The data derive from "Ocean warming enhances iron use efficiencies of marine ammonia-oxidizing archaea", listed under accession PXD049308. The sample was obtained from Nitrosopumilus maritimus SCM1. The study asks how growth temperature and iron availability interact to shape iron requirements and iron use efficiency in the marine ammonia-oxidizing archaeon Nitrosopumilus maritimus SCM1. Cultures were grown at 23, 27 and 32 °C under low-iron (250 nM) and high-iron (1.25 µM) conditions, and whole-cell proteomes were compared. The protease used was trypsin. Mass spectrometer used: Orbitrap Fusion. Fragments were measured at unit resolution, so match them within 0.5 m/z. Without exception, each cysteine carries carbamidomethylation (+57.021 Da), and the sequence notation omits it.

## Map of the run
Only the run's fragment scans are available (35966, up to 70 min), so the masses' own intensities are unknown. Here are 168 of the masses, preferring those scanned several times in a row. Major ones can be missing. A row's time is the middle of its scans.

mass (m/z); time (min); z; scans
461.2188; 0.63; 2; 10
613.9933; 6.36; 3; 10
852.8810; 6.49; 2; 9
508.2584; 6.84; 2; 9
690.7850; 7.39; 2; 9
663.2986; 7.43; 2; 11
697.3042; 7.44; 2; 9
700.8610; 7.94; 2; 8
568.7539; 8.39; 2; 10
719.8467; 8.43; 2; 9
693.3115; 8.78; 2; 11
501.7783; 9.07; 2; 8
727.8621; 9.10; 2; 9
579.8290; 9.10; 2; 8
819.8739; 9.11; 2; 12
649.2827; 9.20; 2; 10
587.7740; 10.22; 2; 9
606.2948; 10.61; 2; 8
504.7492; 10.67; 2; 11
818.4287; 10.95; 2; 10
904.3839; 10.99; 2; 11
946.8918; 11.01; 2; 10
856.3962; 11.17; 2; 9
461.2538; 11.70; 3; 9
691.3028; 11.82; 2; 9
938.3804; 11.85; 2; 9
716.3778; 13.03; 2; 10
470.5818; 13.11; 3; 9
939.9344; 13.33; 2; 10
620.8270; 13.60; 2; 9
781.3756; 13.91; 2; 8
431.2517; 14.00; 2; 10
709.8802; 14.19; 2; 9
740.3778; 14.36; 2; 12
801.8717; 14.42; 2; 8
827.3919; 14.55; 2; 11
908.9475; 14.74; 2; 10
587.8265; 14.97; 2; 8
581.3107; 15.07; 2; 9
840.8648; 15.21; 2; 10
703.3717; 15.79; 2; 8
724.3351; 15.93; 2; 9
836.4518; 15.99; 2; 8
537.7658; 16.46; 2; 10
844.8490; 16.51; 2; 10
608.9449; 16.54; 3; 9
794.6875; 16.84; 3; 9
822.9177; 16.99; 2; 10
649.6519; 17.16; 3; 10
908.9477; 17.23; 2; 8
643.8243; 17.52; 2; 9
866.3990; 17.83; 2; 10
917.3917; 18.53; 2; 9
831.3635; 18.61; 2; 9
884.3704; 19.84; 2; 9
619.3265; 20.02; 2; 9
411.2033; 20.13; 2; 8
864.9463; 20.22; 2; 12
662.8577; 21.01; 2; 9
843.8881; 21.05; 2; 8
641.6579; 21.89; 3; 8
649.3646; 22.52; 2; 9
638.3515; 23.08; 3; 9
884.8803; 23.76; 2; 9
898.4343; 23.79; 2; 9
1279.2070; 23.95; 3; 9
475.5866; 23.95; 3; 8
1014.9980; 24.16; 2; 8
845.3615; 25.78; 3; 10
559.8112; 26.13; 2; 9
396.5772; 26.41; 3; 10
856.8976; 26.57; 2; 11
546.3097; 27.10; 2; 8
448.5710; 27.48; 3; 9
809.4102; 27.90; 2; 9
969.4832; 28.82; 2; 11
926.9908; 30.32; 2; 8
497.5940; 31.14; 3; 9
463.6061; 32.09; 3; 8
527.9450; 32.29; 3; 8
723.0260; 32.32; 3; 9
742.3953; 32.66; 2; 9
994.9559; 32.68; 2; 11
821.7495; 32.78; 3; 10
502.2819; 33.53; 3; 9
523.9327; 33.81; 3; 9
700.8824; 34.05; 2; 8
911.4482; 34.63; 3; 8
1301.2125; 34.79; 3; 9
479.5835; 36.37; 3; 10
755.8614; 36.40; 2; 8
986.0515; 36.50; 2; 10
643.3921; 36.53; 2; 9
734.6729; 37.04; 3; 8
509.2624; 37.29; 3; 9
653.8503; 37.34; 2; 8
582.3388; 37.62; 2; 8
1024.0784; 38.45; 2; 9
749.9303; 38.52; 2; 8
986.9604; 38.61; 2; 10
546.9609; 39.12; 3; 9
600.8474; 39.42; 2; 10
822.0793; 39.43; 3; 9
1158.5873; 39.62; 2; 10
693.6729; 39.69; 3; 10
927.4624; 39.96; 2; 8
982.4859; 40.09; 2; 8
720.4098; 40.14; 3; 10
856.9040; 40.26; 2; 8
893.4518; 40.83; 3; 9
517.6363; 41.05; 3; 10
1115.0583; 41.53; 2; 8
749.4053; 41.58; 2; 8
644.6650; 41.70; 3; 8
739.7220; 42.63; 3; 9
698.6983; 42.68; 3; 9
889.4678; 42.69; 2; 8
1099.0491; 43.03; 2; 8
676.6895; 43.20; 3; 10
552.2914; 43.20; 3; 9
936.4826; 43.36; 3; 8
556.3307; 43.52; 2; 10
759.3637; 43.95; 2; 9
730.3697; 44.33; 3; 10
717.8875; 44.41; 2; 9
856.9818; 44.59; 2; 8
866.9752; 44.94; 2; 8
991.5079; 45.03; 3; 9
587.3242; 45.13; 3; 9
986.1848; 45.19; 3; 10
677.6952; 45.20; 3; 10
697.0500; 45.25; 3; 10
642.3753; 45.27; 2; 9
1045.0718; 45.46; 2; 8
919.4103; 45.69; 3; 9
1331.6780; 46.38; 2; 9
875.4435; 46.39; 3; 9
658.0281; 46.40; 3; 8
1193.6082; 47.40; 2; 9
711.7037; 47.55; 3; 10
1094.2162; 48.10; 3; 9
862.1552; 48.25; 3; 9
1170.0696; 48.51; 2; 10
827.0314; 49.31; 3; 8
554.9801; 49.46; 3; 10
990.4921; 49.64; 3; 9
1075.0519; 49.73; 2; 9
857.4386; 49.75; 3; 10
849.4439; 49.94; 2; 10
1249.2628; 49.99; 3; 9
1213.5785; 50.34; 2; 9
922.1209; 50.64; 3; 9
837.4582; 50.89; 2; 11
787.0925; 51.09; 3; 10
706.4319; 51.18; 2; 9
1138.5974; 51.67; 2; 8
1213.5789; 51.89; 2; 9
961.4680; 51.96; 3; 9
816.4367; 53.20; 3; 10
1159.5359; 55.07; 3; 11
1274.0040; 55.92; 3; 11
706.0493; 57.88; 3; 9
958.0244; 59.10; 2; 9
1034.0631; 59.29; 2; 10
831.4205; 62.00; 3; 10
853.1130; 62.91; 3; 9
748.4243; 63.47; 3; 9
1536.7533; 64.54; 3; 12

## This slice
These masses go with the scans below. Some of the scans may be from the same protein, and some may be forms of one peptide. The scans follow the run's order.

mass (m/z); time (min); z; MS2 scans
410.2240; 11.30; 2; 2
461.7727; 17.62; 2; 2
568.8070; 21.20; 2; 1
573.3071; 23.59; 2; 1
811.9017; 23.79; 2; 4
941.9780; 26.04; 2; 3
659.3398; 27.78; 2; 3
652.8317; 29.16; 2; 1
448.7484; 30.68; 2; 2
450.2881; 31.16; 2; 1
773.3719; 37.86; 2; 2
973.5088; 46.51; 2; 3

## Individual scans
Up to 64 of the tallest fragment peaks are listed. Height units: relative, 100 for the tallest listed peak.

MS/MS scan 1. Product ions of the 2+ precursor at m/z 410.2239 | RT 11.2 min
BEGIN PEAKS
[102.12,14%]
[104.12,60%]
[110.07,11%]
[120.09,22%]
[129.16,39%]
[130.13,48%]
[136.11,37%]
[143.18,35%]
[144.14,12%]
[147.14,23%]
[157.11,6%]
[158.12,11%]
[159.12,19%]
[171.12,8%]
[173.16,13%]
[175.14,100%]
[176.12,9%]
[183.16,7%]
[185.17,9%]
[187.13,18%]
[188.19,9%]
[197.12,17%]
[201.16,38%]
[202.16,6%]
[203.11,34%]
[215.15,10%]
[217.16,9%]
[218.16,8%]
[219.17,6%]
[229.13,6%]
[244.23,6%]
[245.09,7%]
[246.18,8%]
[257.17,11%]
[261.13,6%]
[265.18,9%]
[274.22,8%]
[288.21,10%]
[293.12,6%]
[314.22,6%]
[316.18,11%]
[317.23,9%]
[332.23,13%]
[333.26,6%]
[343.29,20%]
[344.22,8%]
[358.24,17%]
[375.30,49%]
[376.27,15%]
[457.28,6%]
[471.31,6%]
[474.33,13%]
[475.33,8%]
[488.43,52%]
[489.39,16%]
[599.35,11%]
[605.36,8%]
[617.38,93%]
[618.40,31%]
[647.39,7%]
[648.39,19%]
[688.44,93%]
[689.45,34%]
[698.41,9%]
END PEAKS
Interpreted peaks:
- y2 +VR, 274.22
- y3 +T, 375.30
- y4 +I, 488.43
- y5 +E, 617.38
- y6 +A, 688.44
- b2 +MA, 203.11
- b3 +E, 332.23
- y1-H2O, 157.11
- y1-NH3, 158.12
- y2-NH3, 257.17
- y3-NH3, 358.24
- y4-NH3, 471.31
- y5-H2O, 599.35
- b2-H2O, 185.17
- b3-H2O, 314.22
- y1 or a2, 175.14
- y3 M+1, 376.27
- y4 M+1, 489.39
- y5 M+1, 618.40
- y6 M+1, 689.45
Potential peptides:
#1 MAEITVR: very high

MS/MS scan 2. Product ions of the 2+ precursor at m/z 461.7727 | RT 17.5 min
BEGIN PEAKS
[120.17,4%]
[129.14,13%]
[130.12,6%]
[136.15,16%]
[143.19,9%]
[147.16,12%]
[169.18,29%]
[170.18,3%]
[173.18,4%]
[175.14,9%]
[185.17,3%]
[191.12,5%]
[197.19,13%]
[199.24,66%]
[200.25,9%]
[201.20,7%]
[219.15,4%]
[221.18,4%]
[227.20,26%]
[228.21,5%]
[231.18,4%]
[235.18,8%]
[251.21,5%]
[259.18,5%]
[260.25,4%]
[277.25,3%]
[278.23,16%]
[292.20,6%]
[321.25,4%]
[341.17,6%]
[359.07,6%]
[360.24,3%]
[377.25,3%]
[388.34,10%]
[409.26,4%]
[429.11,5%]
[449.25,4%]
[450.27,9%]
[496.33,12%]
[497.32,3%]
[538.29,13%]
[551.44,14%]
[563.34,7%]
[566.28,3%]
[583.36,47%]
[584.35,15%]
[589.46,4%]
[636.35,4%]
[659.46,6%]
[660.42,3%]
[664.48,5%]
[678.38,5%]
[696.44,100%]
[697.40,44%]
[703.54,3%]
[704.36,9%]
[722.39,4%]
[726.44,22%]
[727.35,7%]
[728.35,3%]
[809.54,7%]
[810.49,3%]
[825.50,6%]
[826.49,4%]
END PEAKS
Interpreted peaks:
- y1 +R, 175.14
- y3 +AY, 409.26
- y4 +S, 496.33
- y5 +S, 583.36
- y5++, 292.20
- y6 +I, 696.44
- y7 +I, 809.54
- b2 +LI, 227.20
- y2-NH3, 321.25
- y5-NH3, 566.28
- y6-H2O, 678.38
- a2, 199.24
- imm. Y, 136.15
- y4 M+1, 497.32
- y5 M+1, 584.35
- y6 M+1, 697.40
- y7 M+1, 810.49
Potential peptides:
#1 LIISSAYR: very high

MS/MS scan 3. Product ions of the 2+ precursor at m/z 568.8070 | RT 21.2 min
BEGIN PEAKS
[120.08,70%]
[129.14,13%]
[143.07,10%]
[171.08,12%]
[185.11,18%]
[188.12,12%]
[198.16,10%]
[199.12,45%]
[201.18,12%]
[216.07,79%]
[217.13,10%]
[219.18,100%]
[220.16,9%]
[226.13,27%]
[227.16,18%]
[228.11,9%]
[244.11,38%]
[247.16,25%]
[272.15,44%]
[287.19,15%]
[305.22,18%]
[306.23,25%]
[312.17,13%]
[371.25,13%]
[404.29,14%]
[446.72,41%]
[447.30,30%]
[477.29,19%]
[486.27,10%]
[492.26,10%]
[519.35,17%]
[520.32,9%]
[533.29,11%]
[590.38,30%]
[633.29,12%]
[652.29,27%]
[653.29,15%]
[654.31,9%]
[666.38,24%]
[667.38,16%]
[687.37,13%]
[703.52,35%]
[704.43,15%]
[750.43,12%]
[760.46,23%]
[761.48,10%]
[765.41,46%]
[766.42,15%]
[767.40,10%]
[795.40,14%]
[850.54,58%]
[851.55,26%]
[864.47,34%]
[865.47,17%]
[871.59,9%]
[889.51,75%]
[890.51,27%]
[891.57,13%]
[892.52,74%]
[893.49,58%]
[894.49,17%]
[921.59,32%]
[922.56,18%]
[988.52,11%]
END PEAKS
Interpreted peaks:
- y4, 477.29
- y5 +I, 590.38
- y6 +L, 703.52
- y7 +F, 850.54
- y8 +A, 921.59
- b2 +NT, 216.07
- b3 +A, 287.19
- b2-H2O, 198.16
- b2-NH3, 199.12
- a2, 188.12
- a5, 519.35
- imm. F, 120.08
- y6 M+1, 704.43
- y7 M+1, 851.55
- y8 M+1, 922.56
Potential peptides:
#1 NTAFLINTSR: very high

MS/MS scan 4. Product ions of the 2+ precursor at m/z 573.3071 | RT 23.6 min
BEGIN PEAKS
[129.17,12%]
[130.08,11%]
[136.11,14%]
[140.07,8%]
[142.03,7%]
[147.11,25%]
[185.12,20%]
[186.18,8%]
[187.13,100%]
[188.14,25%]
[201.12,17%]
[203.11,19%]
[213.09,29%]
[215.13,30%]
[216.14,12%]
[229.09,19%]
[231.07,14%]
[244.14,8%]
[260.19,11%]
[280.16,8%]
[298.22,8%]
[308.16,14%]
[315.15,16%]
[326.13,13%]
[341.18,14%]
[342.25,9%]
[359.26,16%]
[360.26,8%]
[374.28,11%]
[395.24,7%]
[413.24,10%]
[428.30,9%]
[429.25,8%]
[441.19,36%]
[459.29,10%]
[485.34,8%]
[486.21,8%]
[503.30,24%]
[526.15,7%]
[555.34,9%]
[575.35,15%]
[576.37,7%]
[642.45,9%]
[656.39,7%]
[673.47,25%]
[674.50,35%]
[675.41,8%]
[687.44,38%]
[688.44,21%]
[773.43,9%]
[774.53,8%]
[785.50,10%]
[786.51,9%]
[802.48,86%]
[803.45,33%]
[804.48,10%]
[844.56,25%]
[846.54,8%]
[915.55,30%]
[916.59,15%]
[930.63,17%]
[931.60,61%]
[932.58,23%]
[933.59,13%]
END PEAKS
Interpreted peaks:
- y1 +K, 147.11
- y2 +L, 260.19
- y3 +N, 374.28
- y4 +E, 503.30
- y6 +LA, 687.44
- y7 +D, 802.48
- y8 +I, 915.55
- b2 +ET, 231.07
- b4 +ID, 459.29
- y1-H2O, 129.17
- y4-H2O, 485.34
- b2-H2O, 213.09
- b3-H2O, 326.13
- b4-H2O, 441.19
- a2, 203.11
- y6 M+1, 688.44
- y7 M+1, 803.45
- y8 M+1, 916.59
Potential peptides:
#1 ETIDLAENLK: very high

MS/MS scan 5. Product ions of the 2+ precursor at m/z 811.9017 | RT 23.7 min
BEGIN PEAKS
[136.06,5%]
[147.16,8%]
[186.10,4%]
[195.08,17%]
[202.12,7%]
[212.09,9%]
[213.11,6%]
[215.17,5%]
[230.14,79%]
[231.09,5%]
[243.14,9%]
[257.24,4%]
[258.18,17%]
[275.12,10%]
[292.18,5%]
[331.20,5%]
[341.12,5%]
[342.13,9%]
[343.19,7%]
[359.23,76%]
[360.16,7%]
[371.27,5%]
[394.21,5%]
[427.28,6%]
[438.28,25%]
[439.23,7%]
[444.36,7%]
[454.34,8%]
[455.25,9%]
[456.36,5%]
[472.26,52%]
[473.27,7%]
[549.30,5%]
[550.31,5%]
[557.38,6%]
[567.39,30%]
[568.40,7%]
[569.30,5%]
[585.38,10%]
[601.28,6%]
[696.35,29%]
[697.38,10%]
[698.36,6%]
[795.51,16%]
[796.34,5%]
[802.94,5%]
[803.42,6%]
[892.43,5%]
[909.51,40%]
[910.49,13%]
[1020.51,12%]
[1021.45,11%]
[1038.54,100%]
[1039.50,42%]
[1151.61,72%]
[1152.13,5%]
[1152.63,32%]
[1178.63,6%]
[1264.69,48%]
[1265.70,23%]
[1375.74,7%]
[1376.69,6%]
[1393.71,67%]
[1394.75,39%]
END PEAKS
Interpreted peaks:
- y1 +K, 147.16
- y2 +Q, 275.12
- y3 +Y, 438.28
- y5 +EE, 696.35
- y6 +V, 795.51
- y7 +N, 909.51
- y8 +E, 1038.54
- y9 +I, 1151.61
- y10 +L, 1264.69
- y11 +E, 1393.71
- b2 +TQ, 230.14
- b3 +E, 359.23
- b4 +L, 472.26
- b5 +I, 585.38
- y2-H2O, 257.24
- y2-NH3, 258.18
- y4-H2O, 549.30
- y7-NH3, 892.43
- y8-H2O, 1020.51
- y11-H2O, 1375.74
- b2-H2O, 212.09
- b3-H2O, 341.12
- b3-NH3, 342.13
- b4-H2O, 454.34
- b4-NH3, 455.25
- a2, 202.12
- a3, 331.20
- a4, 444.36
- a5, 557.38
- y4 or b5-H2O, 567.39
- parent-H2O++, 802.94
- imm. Y, 136.06
- b3 M+1, 360.16
- y3 M+1, 439.23
- b4 M+1, 473.27
- y6 M+1, 796.34
- y8 M+1, 1039.50
- y10 M+1, 1265.70
- y11 M+1, 1394.75
Potential peptides:
#1 TQELIENVEEYQK: very high

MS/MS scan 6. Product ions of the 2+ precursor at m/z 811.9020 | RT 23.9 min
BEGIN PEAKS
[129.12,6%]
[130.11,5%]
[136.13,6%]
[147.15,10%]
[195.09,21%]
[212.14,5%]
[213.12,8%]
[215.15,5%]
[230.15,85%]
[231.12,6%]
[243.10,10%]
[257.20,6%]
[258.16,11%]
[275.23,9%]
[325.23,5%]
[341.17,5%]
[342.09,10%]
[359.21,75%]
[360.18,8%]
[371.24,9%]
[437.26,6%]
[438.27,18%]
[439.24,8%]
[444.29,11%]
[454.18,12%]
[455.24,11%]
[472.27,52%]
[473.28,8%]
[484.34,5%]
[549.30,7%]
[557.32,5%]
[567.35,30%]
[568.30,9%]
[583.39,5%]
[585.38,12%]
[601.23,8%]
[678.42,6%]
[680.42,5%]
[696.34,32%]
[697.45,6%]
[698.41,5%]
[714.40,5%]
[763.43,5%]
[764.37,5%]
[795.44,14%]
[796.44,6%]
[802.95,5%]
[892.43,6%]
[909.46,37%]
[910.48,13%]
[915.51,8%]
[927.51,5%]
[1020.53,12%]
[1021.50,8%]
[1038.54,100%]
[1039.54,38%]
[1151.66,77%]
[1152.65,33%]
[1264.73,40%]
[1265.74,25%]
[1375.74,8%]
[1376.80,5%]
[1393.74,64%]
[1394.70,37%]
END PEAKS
The same precursor as scan 5 and at about the same time. Recurring here: that scan's y3, y5, y6, y7, y8, y9, y10 and y11.
Interpreted peaks:
- y1 +K, 147.15
- y2 +Q, 275.23
- y3 +Y, 438.27
- y5 +EE, 696.34
- y6 +V, 795.44
- y7 +N, 909.46
- y8 +E, 1038.54
- y9 +I, 1151.66
- y10 +L, 1264.73
- y11 +E, 1393.74
- b2 +TQ, 230.15
- b3 +E, 359.21
- b4 +L, 472.27
- b5 +I, 585.38
- b6 +E, 714.40
- b8 +NV, 927.51
- y1-H2O, 129.12
- y2-H2O, 257.20
- y2-NH3, 258.16
- y4-H2O, 549.30
- y5-H2O, 678.42
- y7-NH3, 892.43
- y8-H2O, 1020.53
- y11-H2O, 1375.74
- b2-H2O, 212.14
- b2-NH3, 213.12
- b3-H2O, 341.17
- b3-NH3, 342.09
- b4-H2O, 454.18
- a4, 444.29
- a5, 557.32
- y4 or b5-H2O, 567.35
- parent-H2O++, 802.95
- imm. Y, 136.13
- b3 M+1, 360.18
- b4 M+1, 473.28
- y6 M+1, 796.44
- y8 M+1, 1039.54
- y9 M+1, 1152.65
- y10 M+1, 1265.74
- y11 M+1, 1394.70
Potential peptides:
#1 TQELIENVEEYQK: very high

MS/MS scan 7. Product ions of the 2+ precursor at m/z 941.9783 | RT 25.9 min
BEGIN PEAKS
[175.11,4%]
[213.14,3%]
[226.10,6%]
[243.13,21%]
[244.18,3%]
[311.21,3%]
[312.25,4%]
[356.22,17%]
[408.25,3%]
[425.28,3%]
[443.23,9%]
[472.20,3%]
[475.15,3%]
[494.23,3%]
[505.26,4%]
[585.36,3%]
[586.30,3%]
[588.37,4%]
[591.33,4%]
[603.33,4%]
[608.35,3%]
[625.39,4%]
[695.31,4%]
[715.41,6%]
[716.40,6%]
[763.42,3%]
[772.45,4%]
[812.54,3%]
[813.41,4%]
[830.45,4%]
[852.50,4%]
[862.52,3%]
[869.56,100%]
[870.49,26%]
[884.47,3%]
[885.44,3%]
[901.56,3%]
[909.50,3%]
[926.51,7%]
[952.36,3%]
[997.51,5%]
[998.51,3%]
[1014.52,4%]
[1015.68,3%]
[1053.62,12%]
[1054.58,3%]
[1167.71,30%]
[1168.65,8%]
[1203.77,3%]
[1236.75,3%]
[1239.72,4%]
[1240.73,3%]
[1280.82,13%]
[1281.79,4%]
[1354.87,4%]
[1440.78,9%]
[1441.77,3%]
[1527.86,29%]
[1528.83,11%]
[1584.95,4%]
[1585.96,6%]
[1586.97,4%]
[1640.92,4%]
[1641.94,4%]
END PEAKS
Interpreted peaks:
- y1 +R, 175.11
- y4 +NTD, 505.26
- y6 +PI, 715.41
- y7 +G, 772.45
- y8 +P, 869.56
- y10 +IA, 1053.62
- y11 +N, 1167.71
- y12 +I, 1280.82
- y13 +C, 1440.78
- y14 +S, 1527.86
- y15 +I, 1640.92
- b2 +NQ, 243.13
- b3 +I, 356.22
- b4 +S, 443.23
- b5 +C, 603.33
- b6 +I, 716.40
- b7 +N, 830.45
- b9 +IA, 1014.52
- b11 +PG, 1168.65
- y8-NH3, 852.50
- b2-NH3, 226.10
- b4-H2O, 425.28
- b5-H2O, 585.36
- b5-NH3, 586.30
- b7-NH3, 813.41
- b8-NH3, 926.51
- b9-NH3, 997.51
- y8 M+1, 870.49
- b9-NH3 M+1, 998.51
- b9 M+1, 1015.68
- y10 M+1, 1054.58
- y12 M+1, 1281.79
- y13 M+1, 1441.77
- y14 M+1, 1528.83
- y15 M+1, 1641.94
Potential peptides:
#1 NQISCINIAPGPINTDR: very high

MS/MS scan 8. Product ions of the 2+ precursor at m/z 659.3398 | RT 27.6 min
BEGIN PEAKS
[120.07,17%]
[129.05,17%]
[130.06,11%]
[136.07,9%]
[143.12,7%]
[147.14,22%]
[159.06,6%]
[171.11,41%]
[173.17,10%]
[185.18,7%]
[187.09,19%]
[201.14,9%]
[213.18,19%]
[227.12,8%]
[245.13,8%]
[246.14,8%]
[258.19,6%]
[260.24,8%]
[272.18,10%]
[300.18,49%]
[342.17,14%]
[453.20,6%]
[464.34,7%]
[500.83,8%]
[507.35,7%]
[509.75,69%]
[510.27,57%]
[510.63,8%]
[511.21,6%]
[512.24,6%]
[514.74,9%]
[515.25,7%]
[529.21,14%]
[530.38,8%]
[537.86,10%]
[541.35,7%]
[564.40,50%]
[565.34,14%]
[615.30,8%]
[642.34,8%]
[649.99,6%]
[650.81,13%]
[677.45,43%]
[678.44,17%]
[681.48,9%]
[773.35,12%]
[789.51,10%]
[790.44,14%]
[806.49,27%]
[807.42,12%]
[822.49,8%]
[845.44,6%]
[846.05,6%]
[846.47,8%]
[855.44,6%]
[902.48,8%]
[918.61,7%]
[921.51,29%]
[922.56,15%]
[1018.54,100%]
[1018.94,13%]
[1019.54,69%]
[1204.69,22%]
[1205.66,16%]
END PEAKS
Interpreted peaks:
- y1 +K, 147.14
- y2 +V, 246.14
- y4 +NF, 507.35
- y5 +G, 564.40
- y6 +I, 677.45
- y7 +E, 806.49
- y8 +D, 921.51
- y9 +P, 1018.54
- y9++, 509.75
- y11 +GE, 1204.69
- b2 +LG, 171.11
- b3 +E, 300.18
- b5 +PD, 512.24
- y1-H2O, 129.05
- y7-NH3, 789.51
- y9-H2O++, 500.83
- a2, 143.12
- a3, 272.18
- imm. F, 120.07
- y5 M+1, 565.34
- y6 M+1, 678.44
- y7 M+1, 807.42
- y8 M+1, 922.56
- y11 M+1, 1205.66
Potential peptides:
#1 LGEPDEIGNFVK: very high

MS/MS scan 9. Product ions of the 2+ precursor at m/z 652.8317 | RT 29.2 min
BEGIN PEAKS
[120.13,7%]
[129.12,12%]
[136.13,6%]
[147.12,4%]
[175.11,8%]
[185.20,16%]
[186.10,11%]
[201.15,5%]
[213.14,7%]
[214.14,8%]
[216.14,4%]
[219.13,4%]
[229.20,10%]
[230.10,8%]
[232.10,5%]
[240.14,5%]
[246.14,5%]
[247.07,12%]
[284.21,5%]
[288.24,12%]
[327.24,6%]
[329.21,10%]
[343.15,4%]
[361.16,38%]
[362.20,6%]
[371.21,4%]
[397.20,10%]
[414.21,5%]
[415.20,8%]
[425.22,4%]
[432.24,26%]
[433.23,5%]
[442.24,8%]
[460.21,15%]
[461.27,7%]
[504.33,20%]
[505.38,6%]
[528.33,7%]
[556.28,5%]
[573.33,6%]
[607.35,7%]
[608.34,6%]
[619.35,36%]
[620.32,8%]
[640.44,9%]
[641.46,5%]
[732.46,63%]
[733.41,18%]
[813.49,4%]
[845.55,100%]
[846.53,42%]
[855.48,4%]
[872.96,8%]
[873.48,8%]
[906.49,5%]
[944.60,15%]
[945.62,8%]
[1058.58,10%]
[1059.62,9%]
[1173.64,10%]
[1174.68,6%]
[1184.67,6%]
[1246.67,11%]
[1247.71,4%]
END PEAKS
Interpreted peaks:
- y1 +R, 175.11
- y2 +I, 288.24
- y4 +SE, 504.33
- y5 +D, 619.35
- y6 +L, 732.46
- y7 +L, 845.55
- y8 +V, 944.60
- y9 +N, 1058.58
- y10 +D, 1173.64
- b2 +MD, 247.07
- b3 +N, 361.16
- b4 +V, 460.21
- b5 +L, 573.33
- b2-H2O, 229.20
- b3-H2O, 343.15
- b4-H2O, 442.24
- b5-NH3, 556.28
- a2, 219.13
- a4, 432.24
- b3 M+1, 362.20
- y4 M+1, 505.38
- y5 M+1, 620.32
- y6 M+1, 733.41
- y7 M+1, 846.53
- y8 M+1, 945.62
- y9 M+1, 1059.62
- y10 M+1, 1174.68
Potential peptides:
#1 MDNVLLDSEIR: very high

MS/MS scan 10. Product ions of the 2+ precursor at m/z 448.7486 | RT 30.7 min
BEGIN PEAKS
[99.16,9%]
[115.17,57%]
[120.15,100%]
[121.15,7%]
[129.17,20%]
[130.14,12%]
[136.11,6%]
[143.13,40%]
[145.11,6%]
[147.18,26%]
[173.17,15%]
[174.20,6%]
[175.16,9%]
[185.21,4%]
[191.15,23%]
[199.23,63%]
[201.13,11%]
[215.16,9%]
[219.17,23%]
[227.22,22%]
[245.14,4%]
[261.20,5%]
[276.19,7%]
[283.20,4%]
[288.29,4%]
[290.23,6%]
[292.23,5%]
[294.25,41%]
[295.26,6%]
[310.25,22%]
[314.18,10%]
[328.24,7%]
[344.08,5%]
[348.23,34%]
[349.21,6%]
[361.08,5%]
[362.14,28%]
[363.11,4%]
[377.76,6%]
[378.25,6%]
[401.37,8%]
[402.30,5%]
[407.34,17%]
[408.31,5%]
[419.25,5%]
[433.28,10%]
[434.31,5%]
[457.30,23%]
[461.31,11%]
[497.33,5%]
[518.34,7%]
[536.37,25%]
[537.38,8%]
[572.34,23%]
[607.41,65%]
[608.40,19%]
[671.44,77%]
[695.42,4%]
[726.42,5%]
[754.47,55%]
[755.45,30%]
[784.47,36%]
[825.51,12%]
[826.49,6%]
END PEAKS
Interpreted peaks:
- y1 +K, 147.18
- y2 +F, 294.25
- y3 +I, 407.34
- y4 +E, 536.37
- y5 +A, 607.41
- y6 +F, 754.47
- y6++, 377.76
- y7 +A, 825.51
- b2 +AA, 143.13
- b3 +F, 290.23
- y1-H2O, 129.17
- y2-H2O, 276.19
- y4-H2O, 518.34
- a2, 115.17
- imm. F, 120.15
- y3 M+1, 408.31
- y4 M+1, 537.38
- y5 M+1, 608.40
- y6 M+1, 755.45
- y7 M+1, 826.49
Potential peptides:
#1 AAFAEIFK: very high

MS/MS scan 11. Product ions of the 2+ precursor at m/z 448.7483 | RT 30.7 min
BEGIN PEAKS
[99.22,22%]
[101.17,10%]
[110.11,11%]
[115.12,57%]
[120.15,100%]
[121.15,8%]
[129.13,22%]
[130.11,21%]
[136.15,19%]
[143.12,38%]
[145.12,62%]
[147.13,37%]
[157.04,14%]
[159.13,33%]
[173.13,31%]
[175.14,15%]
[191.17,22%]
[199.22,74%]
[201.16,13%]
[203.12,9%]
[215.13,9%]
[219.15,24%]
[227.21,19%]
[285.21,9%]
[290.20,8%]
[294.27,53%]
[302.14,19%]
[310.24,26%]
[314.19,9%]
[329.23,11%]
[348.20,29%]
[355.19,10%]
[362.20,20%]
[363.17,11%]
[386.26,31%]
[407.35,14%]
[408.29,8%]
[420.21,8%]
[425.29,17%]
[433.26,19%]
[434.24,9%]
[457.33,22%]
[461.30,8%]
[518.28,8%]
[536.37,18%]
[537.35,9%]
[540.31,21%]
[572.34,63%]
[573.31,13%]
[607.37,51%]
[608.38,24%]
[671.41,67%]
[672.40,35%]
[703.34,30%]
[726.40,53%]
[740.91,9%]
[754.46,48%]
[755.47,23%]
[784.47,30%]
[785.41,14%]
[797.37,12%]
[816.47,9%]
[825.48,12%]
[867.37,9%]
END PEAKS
The same precursor as scan 10 and at about the same time. Shared peaks include that scan's b3, y1, y2, y3, y4, y5, y6 and y7.
Interpreted peaks:
- y1 +K, 147.13
- y2 +F, 294.27
- y3 +I, 407.35
- y4 +E, 536.37
- y5 +A, 607.37
- y6 +F, 754.46
- y7 +A, 825.48
- b2 +AA, 143.12
- b3 +F, 290.20
- y1-H2O, 129.13
- y4-H2O, 518.28
- a2, 115.12
- imm. F, 120.15
- y5 M+1, 608.38
- y6 M+1, 755.47
Potential peptides:
#1 AAFAEIFK: very high

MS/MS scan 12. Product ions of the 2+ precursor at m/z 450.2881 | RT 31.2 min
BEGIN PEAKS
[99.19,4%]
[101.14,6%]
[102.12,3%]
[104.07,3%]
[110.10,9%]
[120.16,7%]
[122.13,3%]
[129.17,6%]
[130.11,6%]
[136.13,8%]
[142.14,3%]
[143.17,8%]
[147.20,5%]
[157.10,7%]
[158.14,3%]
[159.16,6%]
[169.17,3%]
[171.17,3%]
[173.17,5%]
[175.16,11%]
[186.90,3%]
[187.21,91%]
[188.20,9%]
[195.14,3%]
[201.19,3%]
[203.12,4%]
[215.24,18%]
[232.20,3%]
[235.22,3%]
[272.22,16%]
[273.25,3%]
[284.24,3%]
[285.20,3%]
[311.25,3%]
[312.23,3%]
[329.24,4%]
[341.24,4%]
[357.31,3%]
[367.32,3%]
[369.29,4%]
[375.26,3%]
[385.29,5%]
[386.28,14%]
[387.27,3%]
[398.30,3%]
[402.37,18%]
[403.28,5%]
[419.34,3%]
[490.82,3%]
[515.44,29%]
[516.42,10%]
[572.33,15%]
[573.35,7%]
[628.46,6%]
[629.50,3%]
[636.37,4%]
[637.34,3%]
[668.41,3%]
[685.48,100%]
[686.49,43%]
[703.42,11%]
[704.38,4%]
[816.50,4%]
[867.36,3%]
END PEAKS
Interpreted peaks:
- y1 +R, 175.16
- y2 +G, 232.20
- y4 +GL, 402.37
- y5 +L, 515.44
- y6 +I, 628.46
- y7 +G, 685.48
- b2 +TI, 215.24
- b3 +G, 272.22
- b4-H2O, 367.32
- a2, 187.21
- a4, 357.31
- y4 M+1, 403.28
- y5 M+1, 516.42
- y6 M+1, 629.50
- y7 M+1, 686.49
Potential peptides:
#1 TIGILGLGR: very high

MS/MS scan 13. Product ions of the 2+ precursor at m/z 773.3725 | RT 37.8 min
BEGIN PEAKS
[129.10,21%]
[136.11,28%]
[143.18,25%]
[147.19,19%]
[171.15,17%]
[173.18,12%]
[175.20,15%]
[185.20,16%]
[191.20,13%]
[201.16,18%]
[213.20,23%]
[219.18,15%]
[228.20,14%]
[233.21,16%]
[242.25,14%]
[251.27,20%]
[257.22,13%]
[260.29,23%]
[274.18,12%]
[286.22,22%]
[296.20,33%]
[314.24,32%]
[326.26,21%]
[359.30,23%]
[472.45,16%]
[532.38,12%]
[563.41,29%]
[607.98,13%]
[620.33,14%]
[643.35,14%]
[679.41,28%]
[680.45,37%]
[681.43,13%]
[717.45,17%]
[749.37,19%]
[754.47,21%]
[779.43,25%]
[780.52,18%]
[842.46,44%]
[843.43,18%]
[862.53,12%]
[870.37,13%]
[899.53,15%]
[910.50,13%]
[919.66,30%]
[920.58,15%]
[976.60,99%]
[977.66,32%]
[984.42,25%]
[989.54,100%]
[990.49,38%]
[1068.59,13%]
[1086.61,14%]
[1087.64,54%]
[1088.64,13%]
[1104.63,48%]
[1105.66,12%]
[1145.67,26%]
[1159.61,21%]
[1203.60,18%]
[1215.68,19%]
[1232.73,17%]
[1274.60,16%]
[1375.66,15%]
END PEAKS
Interpreted peaks:
- y1 +R, 175.20
- y4 +NNE, 532.38
- y5 +F, 679.41
- y6 +Y, 842.46
- y7 +F, 989.54
- y9 +GI, 1159.61
- y10 +D, 1274.60
- y11 +T, 1375.66
- b2 +GI, 171.15
- y2-H2O, 286.22
- a2, 143.18
- a4, 359.30
- imm. Y, 136.11
- y6 M+1, 843.43
- y7 M+1, 990.49
Potential peptides:
#1 GITDGIFYFNNER: very high

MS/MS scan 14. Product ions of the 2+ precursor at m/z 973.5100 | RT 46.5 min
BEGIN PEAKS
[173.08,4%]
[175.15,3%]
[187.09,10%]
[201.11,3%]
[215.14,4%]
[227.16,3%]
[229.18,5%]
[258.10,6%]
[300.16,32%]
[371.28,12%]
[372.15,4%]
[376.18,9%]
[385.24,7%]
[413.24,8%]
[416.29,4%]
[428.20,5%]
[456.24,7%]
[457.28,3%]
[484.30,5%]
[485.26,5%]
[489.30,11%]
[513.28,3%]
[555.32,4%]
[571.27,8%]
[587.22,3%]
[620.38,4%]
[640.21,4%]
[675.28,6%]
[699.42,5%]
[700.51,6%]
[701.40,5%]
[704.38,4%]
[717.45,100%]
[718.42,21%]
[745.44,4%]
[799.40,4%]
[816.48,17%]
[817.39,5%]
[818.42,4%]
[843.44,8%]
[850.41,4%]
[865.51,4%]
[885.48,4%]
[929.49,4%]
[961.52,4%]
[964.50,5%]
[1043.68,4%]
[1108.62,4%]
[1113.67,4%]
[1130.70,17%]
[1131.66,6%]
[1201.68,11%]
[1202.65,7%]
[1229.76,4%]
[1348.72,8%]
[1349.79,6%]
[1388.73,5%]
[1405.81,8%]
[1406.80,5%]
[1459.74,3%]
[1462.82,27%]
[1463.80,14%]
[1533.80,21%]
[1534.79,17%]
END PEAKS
Interpreted peaks:
- y3 +NDK, 376.18
- y4 +L, 489.30
- y5 +M, 620.38
- y6 +P, 717.45
- y8 +IV, 929.49
- y9 +N, 1043.68
- y11 +AS, 1201.68
- y12 +F, 1348.72
- y13 +G, 1405.81
- y14 +G, 1462.82
- y15 +A, 1533.80
- b2 +GE, 187.09
- b3 +L, 300.16
- b4 +I, 413.24
- b5 +A, 484.30
- b8 +GGF, 745.44
- b13, 1229.76
- y6-H2O, 699.42
- y13-NH3, 1388.73
- b10-H2O, 885.48
- a4, 385.24
- a5, 456.24
- y7 or b9, 816.48
- y10 or b12, 1130.70
- parent-H2O++, 964.50
- y6 M+1, 718.42
- y11 M+1, 1202.65
- y12 M+1, 1349.79
- y13 M+1, 1406.80
- y14 M+1, 1463.80
- y15 M+1, 1534.79
Potential peptides:
#1 GELIAGGFASNIVPMLNDK: very high

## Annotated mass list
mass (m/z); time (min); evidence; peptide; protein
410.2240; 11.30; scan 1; MAEITVR; Glyoxylate reductase (A9A5A9)
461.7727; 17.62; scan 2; LIISSAYR; Short-chain dehydrogenase/reductase SDR (A9A1U8)
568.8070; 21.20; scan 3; NTAFLINTSR; Glyoxylate reductase (A9A5A9)
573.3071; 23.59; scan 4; ETIDLAENLK; Glyoxylate reductase (A9A5A9)
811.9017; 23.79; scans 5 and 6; TQELIENVEEYQK; Short-chain dehydrogenase/reductase SDR (A9A1U8)
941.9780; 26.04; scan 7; NQISCINIAPGPINTDR; Short-chain dehydrogenase/reductase SDR (A9A1U8)
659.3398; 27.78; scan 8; LGEPDEIGNFVK; Short-chain dehydrogenase/reductase SDR (A9A1U8)
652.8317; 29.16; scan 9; MDNVLLDSEIR; Roadblock/LC7 family protein (A9A567)
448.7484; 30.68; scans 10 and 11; AAFAEIFK; Short-chain dehydrogenase/reductase SDR (A9A1U8)
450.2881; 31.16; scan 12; TIGILGLGR; Glyoxylate reductase (A9A5A9)
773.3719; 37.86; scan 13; GITDGIFYFNNER; DUF309 domain-containing protein (A9A219)
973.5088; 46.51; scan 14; GELIAGGFASNIVPMLNDK; Roadblock/LC7 family protein (A9A567)

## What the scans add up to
- Scans 1, 3, 4 and 12: 4 peptides of Glyoxylate reductase (Nmar_0412, A9A5A9). These scans cover residues 60-69, 149-157, 230-239 and 299-305 of its 322 residues.
- Scans 2, 5, 6, 7, 8, 10 and 11: 5 peptides of Short-chain dehydrogenase/reductase SDR (Nmar_0173, A9A1U8). These scans cover residues 118-133, 142-171 and 178-189 of its 215 residues.
- Scans 9 and 14: 2 peptides of Roadblock/LC7 family protein (Nmar_0370, A9A567). These scans cover residues 14-24 and 33-51 of its 130 residues.